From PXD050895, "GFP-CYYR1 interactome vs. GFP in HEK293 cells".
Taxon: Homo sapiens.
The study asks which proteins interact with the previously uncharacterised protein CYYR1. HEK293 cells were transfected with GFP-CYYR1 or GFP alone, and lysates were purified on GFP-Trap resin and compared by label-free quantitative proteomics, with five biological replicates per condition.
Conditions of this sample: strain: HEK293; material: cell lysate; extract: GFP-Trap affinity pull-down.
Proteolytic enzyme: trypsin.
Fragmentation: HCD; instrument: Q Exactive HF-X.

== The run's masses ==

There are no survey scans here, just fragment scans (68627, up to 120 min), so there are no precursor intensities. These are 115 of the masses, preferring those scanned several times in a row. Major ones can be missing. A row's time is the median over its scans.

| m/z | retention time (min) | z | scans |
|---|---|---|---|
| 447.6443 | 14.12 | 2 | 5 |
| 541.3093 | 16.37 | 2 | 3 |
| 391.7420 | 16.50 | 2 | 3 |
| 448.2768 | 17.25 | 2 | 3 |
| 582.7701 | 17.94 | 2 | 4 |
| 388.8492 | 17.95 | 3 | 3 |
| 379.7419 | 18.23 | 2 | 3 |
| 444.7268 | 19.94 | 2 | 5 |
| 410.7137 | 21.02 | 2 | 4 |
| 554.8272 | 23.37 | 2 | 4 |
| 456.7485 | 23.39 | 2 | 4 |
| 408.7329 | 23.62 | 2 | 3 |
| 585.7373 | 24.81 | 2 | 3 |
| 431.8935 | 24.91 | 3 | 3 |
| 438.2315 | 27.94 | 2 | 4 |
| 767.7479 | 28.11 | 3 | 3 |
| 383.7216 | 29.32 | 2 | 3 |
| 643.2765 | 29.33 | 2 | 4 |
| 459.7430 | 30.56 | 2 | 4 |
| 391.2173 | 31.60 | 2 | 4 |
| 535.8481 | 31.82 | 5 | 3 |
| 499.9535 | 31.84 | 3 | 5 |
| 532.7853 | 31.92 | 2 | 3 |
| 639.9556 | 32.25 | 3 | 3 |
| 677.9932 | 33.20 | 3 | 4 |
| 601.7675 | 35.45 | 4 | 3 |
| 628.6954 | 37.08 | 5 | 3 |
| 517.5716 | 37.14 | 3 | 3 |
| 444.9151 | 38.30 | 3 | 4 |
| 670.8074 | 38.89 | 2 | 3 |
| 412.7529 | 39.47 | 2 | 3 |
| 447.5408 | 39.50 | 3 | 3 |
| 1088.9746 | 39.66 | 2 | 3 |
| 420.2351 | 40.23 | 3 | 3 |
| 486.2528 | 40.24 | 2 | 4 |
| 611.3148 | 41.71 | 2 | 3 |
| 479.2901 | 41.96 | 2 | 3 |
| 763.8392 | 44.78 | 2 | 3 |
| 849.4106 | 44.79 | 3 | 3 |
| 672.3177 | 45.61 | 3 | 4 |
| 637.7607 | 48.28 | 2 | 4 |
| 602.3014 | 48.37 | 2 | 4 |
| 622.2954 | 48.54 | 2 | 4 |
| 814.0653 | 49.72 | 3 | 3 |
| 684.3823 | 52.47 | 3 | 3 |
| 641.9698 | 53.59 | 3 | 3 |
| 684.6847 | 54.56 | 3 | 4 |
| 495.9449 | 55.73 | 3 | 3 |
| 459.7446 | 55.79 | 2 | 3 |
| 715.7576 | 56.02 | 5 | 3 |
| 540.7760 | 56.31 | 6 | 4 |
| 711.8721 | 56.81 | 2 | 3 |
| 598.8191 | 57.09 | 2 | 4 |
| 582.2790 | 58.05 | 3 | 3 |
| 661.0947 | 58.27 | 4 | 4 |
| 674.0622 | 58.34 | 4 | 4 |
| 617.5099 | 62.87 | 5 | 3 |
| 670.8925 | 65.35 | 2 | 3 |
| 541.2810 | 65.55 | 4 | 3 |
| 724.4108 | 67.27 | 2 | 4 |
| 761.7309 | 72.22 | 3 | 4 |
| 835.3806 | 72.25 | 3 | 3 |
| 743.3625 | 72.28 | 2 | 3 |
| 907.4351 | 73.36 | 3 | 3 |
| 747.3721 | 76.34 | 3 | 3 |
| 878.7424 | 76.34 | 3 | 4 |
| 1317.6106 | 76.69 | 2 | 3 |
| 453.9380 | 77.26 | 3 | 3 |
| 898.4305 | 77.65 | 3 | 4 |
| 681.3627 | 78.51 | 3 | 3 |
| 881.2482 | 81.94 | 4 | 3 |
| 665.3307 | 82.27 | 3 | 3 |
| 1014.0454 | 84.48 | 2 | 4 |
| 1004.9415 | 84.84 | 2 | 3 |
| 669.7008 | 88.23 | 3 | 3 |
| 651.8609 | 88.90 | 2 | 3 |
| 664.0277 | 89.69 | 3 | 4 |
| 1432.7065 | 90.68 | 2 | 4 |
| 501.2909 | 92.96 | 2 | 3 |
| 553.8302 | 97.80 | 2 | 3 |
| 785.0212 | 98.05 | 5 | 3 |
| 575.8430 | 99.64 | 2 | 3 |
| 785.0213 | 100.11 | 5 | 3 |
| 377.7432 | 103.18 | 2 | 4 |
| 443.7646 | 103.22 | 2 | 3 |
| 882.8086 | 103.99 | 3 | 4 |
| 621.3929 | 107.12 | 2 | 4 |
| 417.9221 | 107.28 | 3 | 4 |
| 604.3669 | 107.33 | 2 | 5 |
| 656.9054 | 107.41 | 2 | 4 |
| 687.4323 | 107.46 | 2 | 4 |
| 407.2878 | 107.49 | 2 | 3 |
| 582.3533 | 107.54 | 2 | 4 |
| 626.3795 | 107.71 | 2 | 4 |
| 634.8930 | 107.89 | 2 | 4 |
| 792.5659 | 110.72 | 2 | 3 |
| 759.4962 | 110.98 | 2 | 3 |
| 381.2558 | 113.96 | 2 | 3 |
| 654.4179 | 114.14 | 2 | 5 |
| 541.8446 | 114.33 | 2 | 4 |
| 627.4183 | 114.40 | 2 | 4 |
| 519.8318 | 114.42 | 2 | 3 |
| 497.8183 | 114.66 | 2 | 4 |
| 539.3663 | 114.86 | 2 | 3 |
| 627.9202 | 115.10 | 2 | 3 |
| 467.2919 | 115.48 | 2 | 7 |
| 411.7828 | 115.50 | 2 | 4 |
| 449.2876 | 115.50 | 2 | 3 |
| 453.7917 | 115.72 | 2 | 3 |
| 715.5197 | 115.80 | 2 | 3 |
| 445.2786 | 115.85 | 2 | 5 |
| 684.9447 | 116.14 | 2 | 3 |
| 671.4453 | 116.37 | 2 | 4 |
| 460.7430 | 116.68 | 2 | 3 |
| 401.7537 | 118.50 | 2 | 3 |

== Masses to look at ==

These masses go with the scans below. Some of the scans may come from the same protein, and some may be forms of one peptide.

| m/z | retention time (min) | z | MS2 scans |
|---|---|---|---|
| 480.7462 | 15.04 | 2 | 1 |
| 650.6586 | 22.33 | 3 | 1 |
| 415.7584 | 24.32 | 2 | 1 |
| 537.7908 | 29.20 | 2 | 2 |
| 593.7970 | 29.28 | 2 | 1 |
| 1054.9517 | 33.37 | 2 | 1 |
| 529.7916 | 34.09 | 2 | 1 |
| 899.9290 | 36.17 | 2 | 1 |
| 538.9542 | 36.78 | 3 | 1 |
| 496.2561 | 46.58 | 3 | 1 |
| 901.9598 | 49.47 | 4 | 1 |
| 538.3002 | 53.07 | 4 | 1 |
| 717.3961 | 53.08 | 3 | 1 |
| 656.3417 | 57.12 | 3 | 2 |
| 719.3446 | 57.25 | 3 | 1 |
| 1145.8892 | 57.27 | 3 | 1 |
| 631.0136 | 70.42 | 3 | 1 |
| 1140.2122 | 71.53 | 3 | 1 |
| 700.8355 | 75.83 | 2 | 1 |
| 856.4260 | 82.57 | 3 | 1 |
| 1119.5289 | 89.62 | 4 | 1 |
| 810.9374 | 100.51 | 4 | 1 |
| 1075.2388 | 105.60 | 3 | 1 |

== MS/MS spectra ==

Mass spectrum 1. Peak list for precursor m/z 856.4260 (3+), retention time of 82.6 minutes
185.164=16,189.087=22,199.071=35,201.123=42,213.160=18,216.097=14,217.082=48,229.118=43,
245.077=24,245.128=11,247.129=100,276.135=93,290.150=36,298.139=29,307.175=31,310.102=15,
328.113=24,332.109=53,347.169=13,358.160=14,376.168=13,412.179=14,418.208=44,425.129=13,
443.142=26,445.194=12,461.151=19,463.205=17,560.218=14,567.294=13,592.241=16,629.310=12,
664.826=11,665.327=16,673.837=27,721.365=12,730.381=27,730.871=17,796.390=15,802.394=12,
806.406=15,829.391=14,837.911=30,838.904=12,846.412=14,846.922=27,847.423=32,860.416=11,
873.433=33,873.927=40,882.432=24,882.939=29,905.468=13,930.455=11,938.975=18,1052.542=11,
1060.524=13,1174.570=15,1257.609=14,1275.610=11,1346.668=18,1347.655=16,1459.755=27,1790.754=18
Top candidate: AAFQPEANPSHLTLNTALVESEDL
Probability: 0.90
Alternatives: none
From: Palladin (PALLD, Q8WX93)
Ions assigned: int(LV-CO) at 185.16, int(ES-CO) at 189.09, int(ES-H2O) at 199.07, int(LV) at 213.16, int(NT) at 216.10, int(ES) at 217.08, y2-H2O at 229.12, int(ED) at 245.08, y2 at 247.13, int(FQ) at 276.14, b3 at 290.15, int(PEA) at 298.14, int(SED) at 332.11, int(AFQ) at 347.17, y3-H2O at 358.16, y3 at 376.17, int(PEAN) at 412.18, b4 at 418.21, y4-H2O at 445.19, int(ESED) at 461.15, y4 at 463.21, y5 at 592.24, b13-H2O++ at 673.84, b14-H2O++ at 730.38, b14-NH3++ at 730.87, b15++ at 796.39, b8 at 829.39, b16-H2O++ at 837.91, b16++ at 846.92, b16++ isotope at 847.42, b17-H2O++ at 873.43, b17-NH3++ at 873.93, b17++ at 882.43, b17++ isotope at 882.94, b18-NH3++ at 930.46, b18++ at 938.98, b13-H2O at 1346.67, b13-NH3 at 1347.66, b14-H2O at 1459.76

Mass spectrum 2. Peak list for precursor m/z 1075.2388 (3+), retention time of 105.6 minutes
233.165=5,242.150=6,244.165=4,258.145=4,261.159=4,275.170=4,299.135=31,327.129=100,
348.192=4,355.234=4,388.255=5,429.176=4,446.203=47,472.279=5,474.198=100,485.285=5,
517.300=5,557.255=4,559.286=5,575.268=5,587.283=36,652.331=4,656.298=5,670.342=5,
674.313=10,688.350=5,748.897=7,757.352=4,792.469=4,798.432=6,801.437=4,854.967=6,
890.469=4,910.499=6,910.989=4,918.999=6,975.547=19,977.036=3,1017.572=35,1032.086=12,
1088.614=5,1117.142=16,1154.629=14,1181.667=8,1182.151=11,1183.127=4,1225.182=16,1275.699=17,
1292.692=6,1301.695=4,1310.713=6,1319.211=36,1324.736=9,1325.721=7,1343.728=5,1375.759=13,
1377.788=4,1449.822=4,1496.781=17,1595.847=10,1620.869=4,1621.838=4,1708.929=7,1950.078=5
Top candidate: [-17.0265]-QSGAFLSTSEGLILQLVGDAVHPQFKEIQK
Probability: 0.99
Alternatives: none
From: Isochorismatase domain-containing protein 2 (ISOC2, Q96AB3)
Ions assigned: int(FL-CO) at 233.17, int(LQ) at 242.15, y2-NH3 at 258.15, int(FL) at 261.16, y2 at 275.17, a4 at 299.14, b4 at 327.13, int(FLS) at 348.19, int(ILQ) at 355.23, y3 at 388.26, a5 at 446.20, b5 at 474.20, y4 at 517.30, a6 at 559.29, b6 at 587.28, b7-H2O at 656.30, b7 at 674.31, y13++ at 748.90, b8-H2O at 757.35, y6 at 792.47, y14++ at 798.43, y15++ at 854.97, y16-NH3++ at 910.50, y16++ at 919.00, y17++ at 975.55, y8 at 1017.57, y18++ at 1032.09, y19++ at 1088.61, y20++ at 1117.14, y9 at 1154.63, y21++ at 1181.67, y22++ at 1225.18, y23++ at 1275.70, y24-NH3++ at 1310.71, y24++ at 1319.21, y11 at 1324.74, y25++ at 1375.76, y13 at 1496.78, y14 at 1595.85, y15 at 1708.93, y17 at 1950.08

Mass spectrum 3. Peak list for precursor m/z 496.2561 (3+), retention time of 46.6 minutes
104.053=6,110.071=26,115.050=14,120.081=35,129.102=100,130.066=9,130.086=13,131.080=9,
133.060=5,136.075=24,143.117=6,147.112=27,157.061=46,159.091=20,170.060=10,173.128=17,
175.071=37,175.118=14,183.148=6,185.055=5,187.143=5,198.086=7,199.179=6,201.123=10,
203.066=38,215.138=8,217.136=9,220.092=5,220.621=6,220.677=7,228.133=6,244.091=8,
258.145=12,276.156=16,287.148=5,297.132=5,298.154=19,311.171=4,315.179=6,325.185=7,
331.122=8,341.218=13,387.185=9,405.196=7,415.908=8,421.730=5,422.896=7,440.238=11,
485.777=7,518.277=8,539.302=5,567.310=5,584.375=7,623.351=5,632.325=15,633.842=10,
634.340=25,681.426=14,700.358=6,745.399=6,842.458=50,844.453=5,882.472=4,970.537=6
Top candidate: SDQWKPLNLEEK
Probability: 0.99
Alternatives: none
From: Eukaryotic translation initiation factor 4 gamma 1 (EIF4G1, Q04637)
Ions assigned: y1-H2O at 129.10, y2-NH3++ at 130.07, y1-NH3 at 130.09, y1 at 147.11, W immonium at 159.09, a2 at 175.07, b2-H2O at 185.06, b2 at 203.07, y2-H2O at 258.15, y2 at 276.16, int(PLN) at 325.19, b3 at 331.12, int(LNL) at 341.22, y3-H2O at 387.19, y3 at 405.20, y7++ at 421.73, y8++ at 485.78, y4 at 518.28, int(PLNLE) at 567.31, y5 at 632.33, y10-H2O++ at 633.84, y10-NH3++ at 634.34, y11++ at 700.36, y6 at 745.40, y7 at 842.46, y8 at 970.54

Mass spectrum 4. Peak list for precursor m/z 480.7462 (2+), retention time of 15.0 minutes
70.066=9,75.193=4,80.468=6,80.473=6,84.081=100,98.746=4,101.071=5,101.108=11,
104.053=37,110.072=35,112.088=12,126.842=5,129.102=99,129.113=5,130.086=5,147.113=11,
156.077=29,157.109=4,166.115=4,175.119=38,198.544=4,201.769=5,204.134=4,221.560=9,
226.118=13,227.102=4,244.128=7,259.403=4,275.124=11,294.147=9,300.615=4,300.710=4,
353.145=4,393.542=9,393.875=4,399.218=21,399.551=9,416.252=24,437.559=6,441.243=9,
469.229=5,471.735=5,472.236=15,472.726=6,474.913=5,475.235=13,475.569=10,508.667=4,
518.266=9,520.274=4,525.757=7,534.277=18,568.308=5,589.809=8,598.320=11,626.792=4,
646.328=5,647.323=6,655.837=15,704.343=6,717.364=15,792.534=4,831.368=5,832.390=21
Top candidate: KDAQSNAAR
Probability: 0.99
Alternatives: none
From: ATP-dependent RNA helicase A (DHX9, Q08211)
Ions assigned: K-NH3 immonium at 84.08, Q immonium at 101.07, a1 at 101.11, R-NH3 immonium at 112.09, R immonium at 129.11, y1-H2O at 157.11, y1 at 175.12, b2-H2O at 226.12, b2-NH3 at 227.10, b2 at 244.13, precursor-H2O++ at 471.74, precursor-NH3++ at 472.24, y5 at 518.27, y6 at 646.33, y7 at 717.36, y8 at 832.39

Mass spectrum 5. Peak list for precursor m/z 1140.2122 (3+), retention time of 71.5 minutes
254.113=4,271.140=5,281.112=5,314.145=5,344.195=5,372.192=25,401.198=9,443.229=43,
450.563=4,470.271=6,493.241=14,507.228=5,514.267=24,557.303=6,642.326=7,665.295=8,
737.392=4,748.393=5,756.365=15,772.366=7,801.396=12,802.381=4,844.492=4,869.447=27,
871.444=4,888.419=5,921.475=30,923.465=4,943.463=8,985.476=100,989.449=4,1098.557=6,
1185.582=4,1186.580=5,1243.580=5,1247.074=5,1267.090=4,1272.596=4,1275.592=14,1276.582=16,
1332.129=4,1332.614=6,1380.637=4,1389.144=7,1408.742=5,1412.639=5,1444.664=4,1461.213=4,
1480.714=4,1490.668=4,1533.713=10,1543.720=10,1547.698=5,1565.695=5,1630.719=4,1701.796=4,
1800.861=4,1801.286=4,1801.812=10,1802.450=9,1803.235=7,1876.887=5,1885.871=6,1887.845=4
Top candidate: [-17.0265]-QFIAAQNLGPASGHGTPASSPSSSSLPSPM[+15.9949]SPTPR
Probability: 0.90
Alternatives: none
From: Palladin (PALLD, Q8WX93)
Ions assigned: int(AAQ) at 271.14, int(AQN) at 314.15, a3 at 344.20, b3 at 372.19, y7++ at 401.20, b4 at 443.23, y4 at 470.27, y9++ at 493.24, int(PASGHG) at 507.23, b5 at 514.27, y5 at 557.30, b6 at 642.33, y7-CH4SO at 737.39, b7 at 756.37, y15++ at 772.37, y7 at 801.40, b8 at 869.45, y8 at 888.42, y9-CH4SO at 921.48, y19++ at 943.46, y9 at 985.48, y10 at 1098.56, y11 at 1185.58, y11 isotope at 1186.58, y26++ at 1247.07, y27-NH3++ at 1267.09, y27++ at 1275.59, y28++ at 1332.13, y29-NH3++ at 1380.64, y29++ at 1389.14, y30-NH3++ at 1444.66, y15 at 1543.72, b33-NH3++ at 1565.70, y19 at 1885.87

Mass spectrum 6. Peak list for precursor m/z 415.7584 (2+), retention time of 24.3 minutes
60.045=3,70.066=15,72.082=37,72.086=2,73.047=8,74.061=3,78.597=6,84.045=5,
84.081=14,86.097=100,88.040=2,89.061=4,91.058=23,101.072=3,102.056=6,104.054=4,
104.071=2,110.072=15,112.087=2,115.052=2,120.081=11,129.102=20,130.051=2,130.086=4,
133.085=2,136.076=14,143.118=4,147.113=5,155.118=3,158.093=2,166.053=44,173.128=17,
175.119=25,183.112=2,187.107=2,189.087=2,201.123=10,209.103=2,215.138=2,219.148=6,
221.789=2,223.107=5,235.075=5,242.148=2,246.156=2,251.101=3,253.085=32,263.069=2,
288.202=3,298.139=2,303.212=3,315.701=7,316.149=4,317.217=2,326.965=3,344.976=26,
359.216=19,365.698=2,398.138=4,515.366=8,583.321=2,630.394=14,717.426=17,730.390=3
Top candidate: LSDVLKR
Probability: 0.95
Alternatives: none
From: E3 ubiquitin-protein ligase TRIP12 (TRIP12, Q14669)
Ions assigned: S immonium at 60.05, V immonium at 72.08, K-NH3 immonium at 84.08, L/I immonium at 86.10, D immonium at 88.04, R-NH3 immonium at 112.09, y1-NH3 at 158.09, a2 at 173.13, y1 at 175.12, b2-H2O at 183.11, b2 at 201.12, b3-H2O at 298.14, y2 at 303.21, y5++ at 315.70, b3 at 316.15, y6++ at 359.22, y4 at 515.37, y5 at 630.39, y6 at 717.43

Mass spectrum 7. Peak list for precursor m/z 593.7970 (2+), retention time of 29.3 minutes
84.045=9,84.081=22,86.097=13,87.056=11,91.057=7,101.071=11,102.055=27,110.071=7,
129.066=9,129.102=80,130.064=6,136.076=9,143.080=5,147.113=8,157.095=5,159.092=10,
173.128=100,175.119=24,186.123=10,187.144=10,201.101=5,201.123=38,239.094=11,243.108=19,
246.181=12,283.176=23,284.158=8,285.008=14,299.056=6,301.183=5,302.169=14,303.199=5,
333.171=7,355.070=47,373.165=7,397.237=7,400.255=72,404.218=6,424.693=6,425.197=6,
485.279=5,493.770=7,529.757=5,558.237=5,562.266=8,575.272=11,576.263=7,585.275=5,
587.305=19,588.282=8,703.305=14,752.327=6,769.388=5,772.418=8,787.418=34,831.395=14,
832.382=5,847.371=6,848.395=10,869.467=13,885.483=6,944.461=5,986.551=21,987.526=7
Top candidate: GANLKDYYSR
Probability: 0.90
Alternatives: none
From: ATP-dependent RNA helicase A (DHX9, Q08211)
Ions assigned: K-NH3 immonium at 84.08, L/I immonium at 86.10, N immonium at 87.06, a2 at 101.07, b2 at 129.07, Y immonium at 136.08, y1 at 175.12, b3 at 243.11, y8++ at 529.76, precursor-NH3++ at 585.28, y4 at 588.28, y5 at 703.31, y6 at 831.40
Probable second peptide in the scan: TVTLKEDPGKV/2 at m/z 593.84, with b2 at 201.12, y2 at 246.18, b3 at 302.17, y4 at 400.26, y7 at 772.42, b7 at 787.42, y9 at 986.55

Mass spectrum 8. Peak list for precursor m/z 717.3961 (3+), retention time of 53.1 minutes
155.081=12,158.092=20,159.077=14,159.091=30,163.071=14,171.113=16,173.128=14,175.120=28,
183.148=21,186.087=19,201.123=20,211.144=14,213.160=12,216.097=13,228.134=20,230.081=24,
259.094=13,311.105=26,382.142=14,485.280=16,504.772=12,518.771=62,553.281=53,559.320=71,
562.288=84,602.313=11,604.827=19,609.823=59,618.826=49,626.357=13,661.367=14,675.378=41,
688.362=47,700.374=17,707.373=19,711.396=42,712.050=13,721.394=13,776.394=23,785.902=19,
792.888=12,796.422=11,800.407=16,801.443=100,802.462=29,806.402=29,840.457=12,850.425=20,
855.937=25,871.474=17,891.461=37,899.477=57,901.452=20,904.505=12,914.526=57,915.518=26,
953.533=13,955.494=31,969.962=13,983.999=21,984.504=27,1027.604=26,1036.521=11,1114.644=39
Top candidate: MLVRENGVHSLIIEPVTSR
Probability: 0.99
Alternatives: none
From: Palladin (PALLD, Q8WX93)
Ions assigned: y1-NH3 at 158.09, int(SL-CO) at 173.13, y1 at 175.12, int(SL) at 201.12, int(LV) at 213.16, b9++ at 518.77, b10-H2O++ at 553.28, y5 at 559.32, b10++ at 562.29, b11-H2O++ at 609.82, b11++ at 618.83, y11++ at 626.36, b12++ at 675.38, y6 at 688.36, precursor-H2O+++ at 711.40, b14++ at 796.42, b7 at 800.41, y7 at 801.44, b8 at 899.48, y8 at 914.53, y17++ at 953.53, y9 at 1027.60, b9 at 1036.52, y10 at 1114.64

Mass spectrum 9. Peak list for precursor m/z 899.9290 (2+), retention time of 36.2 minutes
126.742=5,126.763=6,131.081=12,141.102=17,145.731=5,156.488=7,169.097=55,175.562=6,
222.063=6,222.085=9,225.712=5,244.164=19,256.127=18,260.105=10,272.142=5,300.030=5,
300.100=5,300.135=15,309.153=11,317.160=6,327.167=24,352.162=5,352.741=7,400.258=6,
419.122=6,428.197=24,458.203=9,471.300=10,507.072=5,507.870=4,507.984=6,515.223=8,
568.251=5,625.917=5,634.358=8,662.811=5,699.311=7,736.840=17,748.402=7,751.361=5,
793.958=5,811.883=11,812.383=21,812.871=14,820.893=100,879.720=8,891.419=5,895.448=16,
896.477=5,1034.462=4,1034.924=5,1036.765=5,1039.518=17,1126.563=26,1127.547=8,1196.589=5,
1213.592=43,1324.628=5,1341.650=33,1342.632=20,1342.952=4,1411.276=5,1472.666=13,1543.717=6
Top candidate: SAPAMQSSGSFNYARPK
Probability: 0.99
Alternatives: none
From: Palladin (PALLD, Q8WX93)
Ions assigned: a2 at 131.08, int(AP-CO) at 141.10, int(AP) at 169.10, y2 at 244.16, b3 at 256.13, int(MQ) at 260.11, int(PAM) at 300.14, b4-H2O at 309.15, b4 at 327.17, y3 at 400.26, b5 at 458.20, y4 at 471.30, int(PAMQS) at 515.22, b6-H2O at 568.25, y5 at 634.36, y12-NH3++ at 662.81, y13++ at 736.84, y6 at 748.40, y15-H2O++ at 811.88, y15-NH3++ at 812.38, y15++ at 820.89, precursor-NH3++ at 891.42, y9 at 1039.52, y10 at 1126.56, y11-NH3 at 1196.59, y11 at 1213.59, y12-NH3 at 1324.63, y12 at 1341.65, y13 at 1472.67, y14 at 1543.72

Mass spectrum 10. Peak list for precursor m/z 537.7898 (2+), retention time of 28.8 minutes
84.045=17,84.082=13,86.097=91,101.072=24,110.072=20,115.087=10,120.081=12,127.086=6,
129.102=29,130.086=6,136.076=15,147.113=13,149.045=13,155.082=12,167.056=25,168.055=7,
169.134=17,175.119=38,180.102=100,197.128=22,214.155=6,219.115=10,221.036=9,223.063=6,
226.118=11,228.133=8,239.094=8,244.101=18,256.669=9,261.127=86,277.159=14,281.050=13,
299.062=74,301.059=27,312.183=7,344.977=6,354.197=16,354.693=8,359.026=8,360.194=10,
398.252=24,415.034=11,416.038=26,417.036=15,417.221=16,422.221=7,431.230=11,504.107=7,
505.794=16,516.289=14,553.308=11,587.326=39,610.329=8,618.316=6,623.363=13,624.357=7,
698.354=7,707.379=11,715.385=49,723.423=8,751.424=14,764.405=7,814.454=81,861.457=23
Top candidate: LM[+15.9949]VQAVNQR
Probability: 0.99
Alternatives: none
From: Palladin (PALLD, Q8WX93)
Ions assigned: Q-NH3 immonium at 84.05, L/I immonium at 86.10, Q immonium at 101.07, y1 at 175.12, b2-CH4SO at 197.13, b2 at 261.13, b3 at 360.19, y3 at 417.22, precursor-CH4SO++ at 505.79, y4 at 516.29, y5 at 587.33, y6-NH3 at 698.35, y6 at 715.39, y7 at 814.45

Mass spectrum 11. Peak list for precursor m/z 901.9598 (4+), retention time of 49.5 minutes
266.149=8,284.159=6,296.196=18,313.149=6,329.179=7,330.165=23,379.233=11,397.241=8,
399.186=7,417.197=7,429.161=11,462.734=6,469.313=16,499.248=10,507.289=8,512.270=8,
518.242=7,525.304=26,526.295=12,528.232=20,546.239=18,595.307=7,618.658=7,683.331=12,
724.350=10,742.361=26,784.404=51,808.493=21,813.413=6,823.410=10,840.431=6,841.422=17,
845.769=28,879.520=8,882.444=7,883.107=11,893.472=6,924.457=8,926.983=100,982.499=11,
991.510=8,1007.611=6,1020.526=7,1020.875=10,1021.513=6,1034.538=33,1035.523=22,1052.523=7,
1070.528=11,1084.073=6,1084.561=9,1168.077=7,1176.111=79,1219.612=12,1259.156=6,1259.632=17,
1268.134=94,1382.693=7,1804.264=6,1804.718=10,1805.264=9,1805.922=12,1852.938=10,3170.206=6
Top candidate: TEVSEPVVTQPSPSVSQPSTSQSEEKAPELPKPK
Probability: 0.90
Alternatives: none
From: AN1-type zinc finger protein 5 (ZFAND5, O76080)
Ions assigned: int(PSV-H2O) at 266.15, int(PSV) at 284.16, int(PVV) at 296.20, int(QPS) at 313.15, int(VTQ) at 329.18, b3 at 330.17, int(PVVT) at 397.24, b4-H2O at 399.19, b4 at 417.20, y4 at 469.31, int(PSVSQ) at 499.25, a5 at 518.24, int(PVVTQ) at 525.30, b5-H2O at 528.23, b5 at 546.24, b7-H2O at 724.35, b7 at 742.36, y22+++ at 784.40, y7 at 808.49, y23+++ at 813.41, b8-H2O at 823.41, b8 at 841.42, y24+++ at 845.77, y8 at 879.52, b9-H2O at 924.46, y17++ at 926.98, y18-NH3++ at 982.50, y9 at 1007.61, y29+++ at 1020.53, y19++ at 1034.54, b10-H2O at 1052.52, b10 at 1070.53, y20++ at 1084.07, y22++ at 1176.11, y23++ at 1219.61, y24-H2O++ at 1259.16, y24-NH3++ at 1259.63, y24++ at 1268.13, y26++ at 1382.69, y17 at 1852.94

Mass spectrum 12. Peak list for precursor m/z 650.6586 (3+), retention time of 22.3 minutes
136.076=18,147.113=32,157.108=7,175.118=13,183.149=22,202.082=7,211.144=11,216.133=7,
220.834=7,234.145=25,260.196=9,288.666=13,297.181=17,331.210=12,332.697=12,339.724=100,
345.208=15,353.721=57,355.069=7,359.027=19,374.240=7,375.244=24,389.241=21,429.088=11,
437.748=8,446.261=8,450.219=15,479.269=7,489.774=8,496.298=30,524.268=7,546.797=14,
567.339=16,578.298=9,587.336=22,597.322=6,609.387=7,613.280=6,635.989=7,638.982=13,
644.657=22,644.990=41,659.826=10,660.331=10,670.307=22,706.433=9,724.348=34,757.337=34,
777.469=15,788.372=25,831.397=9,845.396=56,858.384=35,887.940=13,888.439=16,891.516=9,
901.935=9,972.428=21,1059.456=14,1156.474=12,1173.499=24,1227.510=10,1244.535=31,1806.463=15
Top candidate: RKPNPLANSNTSGYSESK
Probability: 0.99
Alternatives: none
From: E3 ubiquitin-protein ligase TRIP12 (TRIP12, Q14669)
Ions assigned: Y immonium at 136.08, y1 at 147.11, int(PL-CO) at 183.15, int(NS) at 202.08, int(PL) at 211.14, y2-H2O at 216.13, y2 at 234.15, b5-NH3++ at 288.67, b5++ at 297.18, b6-NH3++ at 345.21, b6++ at 353.72, b7++ at 389.24, b8-NH3++ at 437.75, b8++ at 446.26, y4 at 450.22, b4-NH3 at 479.27, b9++ at 489.77, b4 at 496.30, b10++ at 546.80, b11++ at 597.32, y5 at 613.28, precursor-H2O+++ at 644.66, precursor-NH3+++ at 644.99, y6 at 670.31, b6 at 706.43, y7 at 757.34, b7 at 777.47, y8 at 858.38, y17-H2O++ at 888.44, b8 at 891.52, y9 at 972.43, y10 at 1059.46, y11-NH3 at 1156.47, y11 at 1173.50, y12-NH3 at 1227.51, y12 at 1244.54

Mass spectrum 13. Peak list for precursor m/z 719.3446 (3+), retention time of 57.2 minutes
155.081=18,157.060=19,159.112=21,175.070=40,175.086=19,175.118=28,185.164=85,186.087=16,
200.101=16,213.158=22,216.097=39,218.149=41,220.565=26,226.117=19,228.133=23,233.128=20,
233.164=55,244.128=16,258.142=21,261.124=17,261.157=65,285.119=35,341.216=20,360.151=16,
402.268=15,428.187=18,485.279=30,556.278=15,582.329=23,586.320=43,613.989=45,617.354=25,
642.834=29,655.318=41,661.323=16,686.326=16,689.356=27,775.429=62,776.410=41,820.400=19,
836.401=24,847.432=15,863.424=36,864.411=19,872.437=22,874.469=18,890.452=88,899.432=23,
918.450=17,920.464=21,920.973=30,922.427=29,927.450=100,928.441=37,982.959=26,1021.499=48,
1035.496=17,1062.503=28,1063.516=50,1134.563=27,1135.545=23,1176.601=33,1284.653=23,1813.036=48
Top candidate: SSQGASNFDKLMDGTSQALAK
Probability: 0.99
Alternatives: none
From: Wings apart-like protein homolog (WAPL, Q7Z5K2)
Ions assigned: b2-H2O at 157.06, b2 at 175.07, int(GAS) at 216.10, y2 at 218.15, b3-H2O at 285.12, b4 at 360.15, y4 at 402.27, y6 at 617.35, y19+++ at 661.32, y13++ at 689.36, y8 at 775.43, y16++ at 863.42, y9-H2O at 872.44, y9 at 890.45, y18-H2O++ at 918.45, y18++ at 927.45, y19-NH3++ at 982.96, y10 at 1021.50, y11 at 1134.56, b11 at 1135.55

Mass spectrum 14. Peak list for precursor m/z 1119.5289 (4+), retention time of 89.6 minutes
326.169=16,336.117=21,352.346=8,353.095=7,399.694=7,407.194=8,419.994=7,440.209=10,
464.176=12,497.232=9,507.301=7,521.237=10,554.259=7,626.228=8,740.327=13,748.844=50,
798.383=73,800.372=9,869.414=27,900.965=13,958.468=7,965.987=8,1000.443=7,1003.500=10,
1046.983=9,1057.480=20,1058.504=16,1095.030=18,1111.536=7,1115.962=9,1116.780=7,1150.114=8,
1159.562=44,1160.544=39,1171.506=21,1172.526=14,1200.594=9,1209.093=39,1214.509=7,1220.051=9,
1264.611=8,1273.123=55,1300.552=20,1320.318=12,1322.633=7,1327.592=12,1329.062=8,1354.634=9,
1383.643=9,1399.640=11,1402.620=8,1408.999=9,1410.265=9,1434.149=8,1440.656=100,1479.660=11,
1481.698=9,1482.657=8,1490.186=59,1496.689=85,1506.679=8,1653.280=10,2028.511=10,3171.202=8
Top candidate: LISEIEYRLERSPVDESGDEVQYGDVPVENGMAPFFEMK
Probability: 0.90
Alternatives: none
From: Palladin (PALLD, Q8WX93)
Ions assigned: int(PVE) at 326.17, int(YGD) at 336.12, y6++ at 399.69, y3 at 407.19, int(PVEN) at 440.21, int(QYGD) at 464.18, int(PVENG) at 497.23, int(PFFE) at 521.24, y4 at 554.26, y13-NH3++ at 740.33, y13++ at 748.84, y6 at 798.38, y7 at 869.41, b15++ at 900.97, y8 at 1000.44, y9 at 1057.48, b19++ at 1095.03, b20++ at 1159.56, y10 at 1171.51, b21-NH3++ at 1200.59, b21++ at 1209.09, b22-NH3++ at 1264.61, b22++ at 1273.12, y11 at 1300.55, y24-H2O++ at 1329.06, b23++ at 1354.63, y12 at 1399.64, b25++ at 1440.66, y13-NH3 at 1479.66, b26-NH3++ at 1481.70, b26++ at 1490.19, y13 at 1496.69

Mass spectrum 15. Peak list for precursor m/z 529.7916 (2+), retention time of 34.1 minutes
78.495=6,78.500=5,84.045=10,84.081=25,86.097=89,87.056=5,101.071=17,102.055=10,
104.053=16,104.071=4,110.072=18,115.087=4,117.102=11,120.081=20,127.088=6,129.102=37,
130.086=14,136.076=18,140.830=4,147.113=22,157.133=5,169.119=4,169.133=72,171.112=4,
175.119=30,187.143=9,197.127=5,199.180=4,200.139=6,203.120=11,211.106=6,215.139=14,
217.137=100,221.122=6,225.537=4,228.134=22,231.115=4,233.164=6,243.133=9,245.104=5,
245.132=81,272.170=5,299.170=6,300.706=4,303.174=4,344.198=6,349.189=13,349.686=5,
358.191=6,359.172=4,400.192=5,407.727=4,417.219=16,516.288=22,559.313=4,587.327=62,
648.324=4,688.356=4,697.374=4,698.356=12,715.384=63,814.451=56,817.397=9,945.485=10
Relative to scan 10, the neutral mass is about 16.00 Da lighter. Shared peaks include scan 10's y1, y3, y4, y5, y6 and y7. Moved by the same mass: that scan's b2 to 245.13, b3 to 344.20.
Top candidate: LMVQAVNQR
Probability: 0.99
Alternatives: none
From: Palladin (PALLD, Q8WX93)
Ions assigned: Q-NH3 immonium at 84.05, L/I immonium at 86.10, N immonium at 87.06, Q immonium at 101.07, M immonium at 104.05, int(AV) at 171.11, y1 at 175.12, int(VQ-CO) at 200.14, int(MV-CO) at 203.12, a2 at 217.14, int(VQ) at 228.13, int(MV) at 231.12, b2 at 245.13, int(VQA) at 299.17, y2 at 303.17, b3 at 344.20, y6-NH3++ at 349.69, y6++ at 358.19, int(MVQ) at 359.17, y3-NH3 at 400.19, y7++ at 407.73, y3 at 417.22, y4 at 516.29, y5 at 587.33, y6-NH3 at 698.36, y6 at 715.38, y7 at 814.45, y8 at 945.49

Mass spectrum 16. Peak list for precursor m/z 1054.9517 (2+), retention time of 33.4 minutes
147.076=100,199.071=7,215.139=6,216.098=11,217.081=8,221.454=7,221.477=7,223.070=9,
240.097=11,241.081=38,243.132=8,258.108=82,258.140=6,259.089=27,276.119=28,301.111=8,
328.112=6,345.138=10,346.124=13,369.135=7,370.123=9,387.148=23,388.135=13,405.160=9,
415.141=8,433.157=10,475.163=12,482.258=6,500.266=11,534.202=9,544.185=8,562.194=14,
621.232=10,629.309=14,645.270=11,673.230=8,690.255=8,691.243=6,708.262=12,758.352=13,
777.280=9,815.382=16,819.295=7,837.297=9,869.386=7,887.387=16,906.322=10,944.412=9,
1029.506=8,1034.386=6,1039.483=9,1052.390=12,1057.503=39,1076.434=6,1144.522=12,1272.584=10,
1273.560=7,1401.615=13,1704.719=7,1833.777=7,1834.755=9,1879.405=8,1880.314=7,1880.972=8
Top candidate: LEKEEEEGISQESSEEEQ
Probability: 0.99
Alternatives: none
From: High mobility group protein HMG-I/HMG-Y (HMGA1, P17096)
Ions assigned: y1 at 147.08, int(ES-H2O) at 199.07, a2 at 215.14, int(SQ) at 216.10, int(ES) at 217.08, b2 at 243.13, y2-H2O at 258.11, y2-NH3 at 259.09, y2 at 276.12, int(SEE-H2O) at 328.11, int(SQE) at 345.14, int(SEE) at 346.12, y3-H2O at 387.15, y3-NH3 at 388.14, y3 at 405.16, int(SEEE) at 475.16, b4-H2O at 482.26, b4 at 500.27, y4 at 534.20, y5 at 621.23, b5 at 629.31, y6-H2O at 690.26, y6-NH3 at 691.24, y6 at 708.26, b6 at 758.35, y7-H2O at 819.30, y7 at 837.30, b7-H2O at 869.39, b7 at 887.39, b8 at 944.41, a9 at 1029.51, y9-H2O at 1034.39, b9-H2O at 1039.48, y9 at 1052.39, b9 at 1057.50, b10 at 1144.52, b11 at 1272.58, b12 at 1401.62, b15 at 1704.72, b16 at 1833.78

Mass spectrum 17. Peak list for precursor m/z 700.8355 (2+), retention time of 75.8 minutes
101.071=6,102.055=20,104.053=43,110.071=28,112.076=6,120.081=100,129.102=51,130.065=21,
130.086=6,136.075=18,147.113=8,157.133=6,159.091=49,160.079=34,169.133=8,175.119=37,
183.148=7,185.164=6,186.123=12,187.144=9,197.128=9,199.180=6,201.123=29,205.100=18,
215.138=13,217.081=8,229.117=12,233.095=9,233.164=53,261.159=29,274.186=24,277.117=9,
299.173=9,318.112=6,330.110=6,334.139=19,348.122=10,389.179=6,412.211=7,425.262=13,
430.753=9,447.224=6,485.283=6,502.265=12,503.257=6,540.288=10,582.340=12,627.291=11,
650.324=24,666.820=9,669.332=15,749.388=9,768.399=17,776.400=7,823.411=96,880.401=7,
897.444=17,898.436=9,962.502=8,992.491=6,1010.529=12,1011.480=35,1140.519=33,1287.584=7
Top candidate: IFEGMPVTFTCR
Probability: 0.99
Alternatives: none
From: Palladin (PALLD, Q8WX93)
Ions assigned: E immonium at 102.06, M immonium at 104.05, F immonium at 120.08, y1 at 175.12, a2 at 233.16, b2 at 261.16, int(EGM) at 318.11, int(FEG) at 334.14, y7++ at 412.21, b4 at 447.22, y5 at 627.29, y7 at 823.41, y9 at 1011.48, y10 at 1140.52, y11 at 1287.58
Probable second peptide in the scan: MTDLSDNPIHESMWELEVEDLHR/4 at m/z 699.82, with b2 at 233.10, b3 at 348.12, y3 at 425.26, y4 at 540.29, y5 at 669.33, y6 at 768.40, y7 at 897.44, y8 at 1010.53

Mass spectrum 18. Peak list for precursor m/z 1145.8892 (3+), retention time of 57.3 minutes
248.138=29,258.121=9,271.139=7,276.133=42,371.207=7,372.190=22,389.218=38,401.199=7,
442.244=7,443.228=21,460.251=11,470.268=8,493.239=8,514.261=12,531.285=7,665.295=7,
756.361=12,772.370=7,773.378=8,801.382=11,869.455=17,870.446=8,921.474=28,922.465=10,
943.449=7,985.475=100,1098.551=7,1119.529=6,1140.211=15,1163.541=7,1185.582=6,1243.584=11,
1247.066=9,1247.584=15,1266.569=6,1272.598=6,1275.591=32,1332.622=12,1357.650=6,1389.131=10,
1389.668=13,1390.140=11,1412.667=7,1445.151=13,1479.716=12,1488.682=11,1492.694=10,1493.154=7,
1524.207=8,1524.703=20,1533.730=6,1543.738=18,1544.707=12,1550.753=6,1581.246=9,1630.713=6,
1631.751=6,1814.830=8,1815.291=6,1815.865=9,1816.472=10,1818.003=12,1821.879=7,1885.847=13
Compared with scan 5, the neutral mass is about 17.03 Da heavier. Recurring here: scan 5's y11, y15, y15++, y19, y19++, y26++, y27++ and y29++. Shifted by that mass: that scan's b3 to 389.22, b4 to 460.25, b5 to 531.29, b7 to 773.38.
Top candidate: QFIAAQNLGPASGHGTPASSPSSSSLPSPM[+15.9949]SPTPR
Probability: 0.90
Alternatives: none
From: Palladin (PALLD, Q8WX93)
Ions assigned: a2 at 248.14, b2-H2O at 258.12, int(AAQ) at 271.14, b2 at 276.13, b3-H2O at 371.21, b3-NH3 at 372.19, b3 at 389.22, y7++ at 401.20, b4-H2O at 442.24, b4-NH3 at 443.23, b4 at 460.25, y4 at 470.27, y9++ at 493.24, b5-NH3 at 514.26, b5 at 531.29, b7-NH3 at 756.36, y15++ at 772.37, b7 at 773.38, y7 at 801.38, b8-NH3 at 869.46, y9-CH4SO at 921.47, y19++ at 943.45, y9 at 985.48, y10 at 1098.55, y23++ at 1119.53, precursor-NH3+++ at 1140.21, y11 at 1185.58, y27-CH4SO++ at 1243.58, y26++ at 1247.07, y27-H2O++ at 1266.57, y12 at 1272.60, y27++ at 1275.59, b29-H2O++ at 1357.65, y29++ at 1389.13, y31-H2O++ at 1479.72, y31++ at 1488.68, y32++ at 1524.21, y32++ isotope at 1524.70, b16-NH3 at 1533.73, y15 at 1543.74, b16 at 1550.75, y19-CH4SO at 1821.88, y19 at 1885.85

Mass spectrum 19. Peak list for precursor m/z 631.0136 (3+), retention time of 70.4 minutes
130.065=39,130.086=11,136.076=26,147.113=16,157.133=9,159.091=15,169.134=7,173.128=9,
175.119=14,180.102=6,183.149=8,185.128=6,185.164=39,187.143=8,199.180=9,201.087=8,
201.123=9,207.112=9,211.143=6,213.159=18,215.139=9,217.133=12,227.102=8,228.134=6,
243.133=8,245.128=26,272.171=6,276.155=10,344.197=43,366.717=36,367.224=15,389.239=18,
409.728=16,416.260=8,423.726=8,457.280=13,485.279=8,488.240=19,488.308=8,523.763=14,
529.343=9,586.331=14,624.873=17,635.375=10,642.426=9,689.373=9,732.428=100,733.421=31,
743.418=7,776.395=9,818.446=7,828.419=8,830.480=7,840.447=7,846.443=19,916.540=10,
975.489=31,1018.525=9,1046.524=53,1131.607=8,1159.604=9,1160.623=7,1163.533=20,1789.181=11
Top candidate: FSARPSSIEAIPFVIEK
Probability: 0.99
Alternatives: none
From: 2-hydroxyacyl-CoA lyase 1 (HACL1, Q9UJ83)
Ions assigned: y1-NH3 at 130.09, y1 at 147.11, a2 at 207.11, y2 at 276.16, int(PFV) at 344.20, y6++ at 366.72, y3 at 389.24, b8++ at 423.73, int(IPFV) at 457.28, y4 at 488.31, b10++ at 523.76, y5 at 635.38, y6 at 732.43, a8 at 818.45, b8 at 846.44, y8 at 916.54, b9 at 975.49, a10 at 1018.53, b10 at 1046.52, a11 at 1131.61, b11 at 1159.60

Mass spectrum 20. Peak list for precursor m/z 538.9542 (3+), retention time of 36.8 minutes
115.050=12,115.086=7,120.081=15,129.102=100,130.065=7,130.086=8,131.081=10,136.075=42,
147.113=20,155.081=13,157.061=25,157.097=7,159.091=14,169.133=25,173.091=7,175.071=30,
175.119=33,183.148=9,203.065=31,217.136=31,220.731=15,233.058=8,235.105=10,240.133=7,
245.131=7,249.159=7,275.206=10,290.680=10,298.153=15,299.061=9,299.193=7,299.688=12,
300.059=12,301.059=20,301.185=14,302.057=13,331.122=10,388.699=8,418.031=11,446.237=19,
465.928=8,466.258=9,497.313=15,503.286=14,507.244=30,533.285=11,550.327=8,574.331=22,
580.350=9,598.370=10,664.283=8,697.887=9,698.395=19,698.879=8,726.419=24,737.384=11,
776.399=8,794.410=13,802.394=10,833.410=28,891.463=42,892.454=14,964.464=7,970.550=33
Against scan 3, this peptide measures about 128.09 Da heavier. Recurring here: that scan's b2, b3 and y1. Moved by the same mass: that scan's y3 to 533.29 (y4 here), y7 to 970.55 (y8 here).
Top candidate: SDQWKPLNLEEKK
Probability: 0.99
Alternatives: none
From: Eukaryotic translation initiation factor 4 gamma 1 (EIF4G1, Q04637)
Ions assigned: y1-H2O at 129.10, y1-NH3 at 130.09, y1 at 147.11, W immonium at 159.09, a2 at 175.07, b2 at 203.07, y2 at 275.21, b3 at 331.12, y4 at 533.29, y11-H2O++ at 697.89, y8 at 970.55

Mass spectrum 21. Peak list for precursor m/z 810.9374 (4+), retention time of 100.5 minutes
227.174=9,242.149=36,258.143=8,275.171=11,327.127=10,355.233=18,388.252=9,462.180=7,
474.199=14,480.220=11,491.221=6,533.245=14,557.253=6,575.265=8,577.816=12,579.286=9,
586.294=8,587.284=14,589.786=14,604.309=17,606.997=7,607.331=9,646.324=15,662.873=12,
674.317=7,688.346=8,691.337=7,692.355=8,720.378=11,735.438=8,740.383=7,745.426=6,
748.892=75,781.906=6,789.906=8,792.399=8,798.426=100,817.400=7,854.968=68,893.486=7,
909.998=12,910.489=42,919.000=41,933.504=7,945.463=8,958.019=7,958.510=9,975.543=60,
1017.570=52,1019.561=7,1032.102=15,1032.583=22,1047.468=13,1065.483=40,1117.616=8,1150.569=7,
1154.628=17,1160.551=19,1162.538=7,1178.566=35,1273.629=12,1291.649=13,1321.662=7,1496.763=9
Compared with scan 2, this peptide measures about 17.03 Da heavier. The peaks in common include scan 2's y9, y13, y13++, y14++, y15++, y16++, y17++ and y18++. Moved by the same mass: that scan's b5 to 491.22, b6 to 604.31, b7 to 691.34.
Top candidate: QSGAFLSTSEGLILQLVGDAVHPQFKEIQK
Probability: 0.99
Alternatives: none
From: Isochorismatase domain-containing protein 2 (ISOC2, Q96AB3)
Ions assigned: int(LI) at 227.17, int(LQ) at 242.15, y2-NH3 at 258.14, y2 at 275.17, b4-NH3 at 327.13, int(ILQ) at 355.23, y3 at 388.25, b5-NH3 at 474.20, b5 at 491.22, y9++ at 577.82, b6-H2O at 586.29, b6-NH3 at 587.28, b6 at 604.31, y11++ at 662.87, b7-NH3 at 674.32, b7 at 691.34, y12++ at 720.38, y13-NH3++ at 740.38, y13++ at 748.89, y14-NH3++ at 789.91, b8 at 792.40, y14++ at 798.43, y15++ at 854.97, y16-H2O++ at 910.00, y16-NH3++ at 910.49, y16++ at 919.00, y17++ at 975.54, y8 at 1017.57, y18++ at 1032.10, b11-H2O at 1047.47, b11 at 1065.48, a12 at 1150.57, y9 at 1154.63, b12-H2O at 1160.55, b12 at 1178.57, b13-H2O at 1273.63, b13 at 1291.65, y13 at 1496.76

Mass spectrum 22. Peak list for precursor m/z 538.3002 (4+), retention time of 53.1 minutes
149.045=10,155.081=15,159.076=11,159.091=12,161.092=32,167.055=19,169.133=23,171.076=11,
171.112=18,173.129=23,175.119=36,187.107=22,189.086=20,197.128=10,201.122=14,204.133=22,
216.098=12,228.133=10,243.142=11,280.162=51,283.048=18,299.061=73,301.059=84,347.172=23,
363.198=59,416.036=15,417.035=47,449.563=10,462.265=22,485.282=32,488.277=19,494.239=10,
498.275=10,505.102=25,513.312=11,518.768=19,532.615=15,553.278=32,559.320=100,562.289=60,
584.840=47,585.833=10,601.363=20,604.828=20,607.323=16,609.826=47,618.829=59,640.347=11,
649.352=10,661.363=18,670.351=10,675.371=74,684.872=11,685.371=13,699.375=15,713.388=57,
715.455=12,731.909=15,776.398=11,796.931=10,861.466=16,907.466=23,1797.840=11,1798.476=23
Same neutral mass as scan 8, at another charge and at about the same time. The peaks in common include scan 8's b9++, b10++, b11++, b12++, y1 and y5.
Top candidate: MLVRENGVHSLIIEPVTSR
Probability: 0.99
Alternatives: none
From: Palladin (PALLD, Q8WX93)
Ions assigned: y1 at 175.12, y5++ at 280.16, y3 at 363.20, y4 at 462.27, b13+++ at 488.28, b9++ at 518.77, b10-H2O++ at 553.28, y5 at 559.32, b10++ at 562.29, b11-H2O++ at 609.83, b11++ at 618.83, y6-H2O at 670.35, b12++ at 675.37, b13++ at 731.91

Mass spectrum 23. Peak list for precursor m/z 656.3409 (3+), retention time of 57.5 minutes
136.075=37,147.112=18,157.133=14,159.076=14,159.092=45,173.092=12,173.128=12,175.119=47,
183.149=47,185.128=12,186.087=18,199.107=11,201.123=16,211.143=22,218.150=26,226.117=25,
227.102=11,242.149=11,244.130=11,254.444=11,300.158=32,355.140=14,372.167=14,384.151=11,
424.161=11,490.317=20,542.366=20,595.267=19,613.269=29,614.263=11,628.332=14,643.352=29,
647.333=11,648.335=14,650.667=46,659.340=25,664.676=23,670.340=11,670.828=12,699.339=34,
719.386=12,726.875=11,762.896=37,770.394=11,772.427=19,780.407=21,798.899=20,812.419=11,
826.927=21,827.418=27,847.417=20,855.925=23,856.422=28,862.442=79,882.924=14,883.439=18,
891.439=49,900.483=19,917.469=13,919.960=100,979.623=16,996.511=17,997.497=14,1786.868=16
Top candidate: KDAQSNAARDFVNYLVR
Probability: 0.90
Alternatives: none
From: ATP-dependent RNA helicase A (DHX9, Q08211)
Ions assigned: Y immonium at 136.08, y1 at 175.12, b2-H2O at 226.12, b2-NH3 at 227.10, b2 at 244.13, precursor-NH3+++ at 650.67, y12++ at 719.39, y13++ at 762.90, y14++ at 826.93, b15++ at 847.42, y15++ at 862.44, y16++ at 919.96

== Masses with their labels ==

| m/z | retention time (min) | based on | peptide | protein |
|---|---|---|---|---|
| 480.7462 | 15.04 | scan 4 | KDAQSNAAR | DHX9 |
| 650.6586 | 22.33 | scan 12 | RKPNPLANSNTSGYSESK | TRIP12 |
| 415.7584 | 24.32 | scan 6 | LSDVLKR | TRIP12 |
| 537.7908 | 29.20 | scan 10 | LM[+15.9949]VQAVNQR | PALLD |
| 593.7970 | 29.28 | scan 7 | GANLKDYYSR | DHX9 |
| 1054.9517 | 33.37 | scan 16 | LEKEEEEGISQESSEEEQ | HMGA1 |
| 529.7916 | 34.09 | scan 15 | LMVQAVNQR | PALLD |
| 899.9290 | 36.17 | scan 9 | SAPAMQSSGSFNYARPK | PALLD |
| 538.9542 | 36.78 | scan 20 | SDQWKPLNLEEKK | EIF4G1 |
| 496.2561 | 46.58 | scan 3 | SDQWKPLNLEEK | EIF4G1 |
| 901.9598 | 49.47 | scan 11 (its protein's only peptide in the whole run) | TEVSEPVVTQPSPSVSQPSTSQSEEKAPELPKPK | ZFAND5 (rests on one peptide) |
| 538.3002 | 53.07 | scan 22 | MLVRENGVHSLIIEPVTSR | PALLD |
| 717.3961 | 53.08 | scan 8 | MLVRENGVHSLIIEPVTSR | PALLD |
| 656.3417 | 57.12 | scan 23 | KDAQSNAARDFVNYLVR | DHX9 |
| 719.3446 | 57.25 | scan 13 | SSQGASNFDKLMDGTSQALAK | WAPL |
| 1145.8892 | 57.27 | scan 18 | QFIAAQNLGPASGHGTPASSPSSSSLPSPM[+15.9949]SPTPR | PALLD |
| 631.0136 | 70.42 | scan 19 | FSARPSSIEAIPFVIEK | HACL1 |
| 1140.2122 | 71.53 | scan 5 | [-17.0265]-QFIAAQNLGPASGHGTPASSPSSSSLPSPM[+15.9949]SPTPR | PALLD |
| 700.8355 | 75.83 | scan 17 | IFEGMPVTFTCR | PALLD |
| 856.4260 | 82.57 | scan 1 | AAFQPEANPSHLTLNTALVESEDL | PALLD |
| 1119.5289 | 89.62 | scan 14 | LISEIEYRLERSPVDESGDEVQYGDVPVENGMAPFFEMK | PALLD |
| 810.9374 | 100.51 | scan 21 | QSGAFLSTSEGLILQLVGDAVHPQFKEIQK | ISOC2 |
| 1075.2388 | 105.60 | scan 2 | [-17.0265]-QSGAFLSTSEGLILQLVGDAVHPQFKEIQK | ISOC2 |

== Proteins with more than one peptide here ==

- Scans 1, 5, 8, 9, 10, 14, 15, 17, 18 and 22: 7 peptides of Palladin (PALLD, Q8WX93). These scans cover residues 719-770, 968-1006, 1012-1023, 1090-1098, 1183-1201 and 1360-1383 of its 1383 residues.
- Scans 3 and 20: 2 peptides of Eukaryotic translation initiation factor 4 gamma 1 (EIF4G1, Q04637). These scans cover residues 598-610 of its 1599 residues.
- Scans 4, 7 and 23: 3 peptides of ATP-dependent RNA helicase A (DHX9, Q08211). These scans cover residues 55-71 and 142-151 of its 1270 residues.
- Scans 6 and 12: 2 peptides of E3 ubiquitin-protein ligase TRIP12 (TRIP12, Q14669). These scans cover residues 798-815 and 996-1002 of its 1992 residues.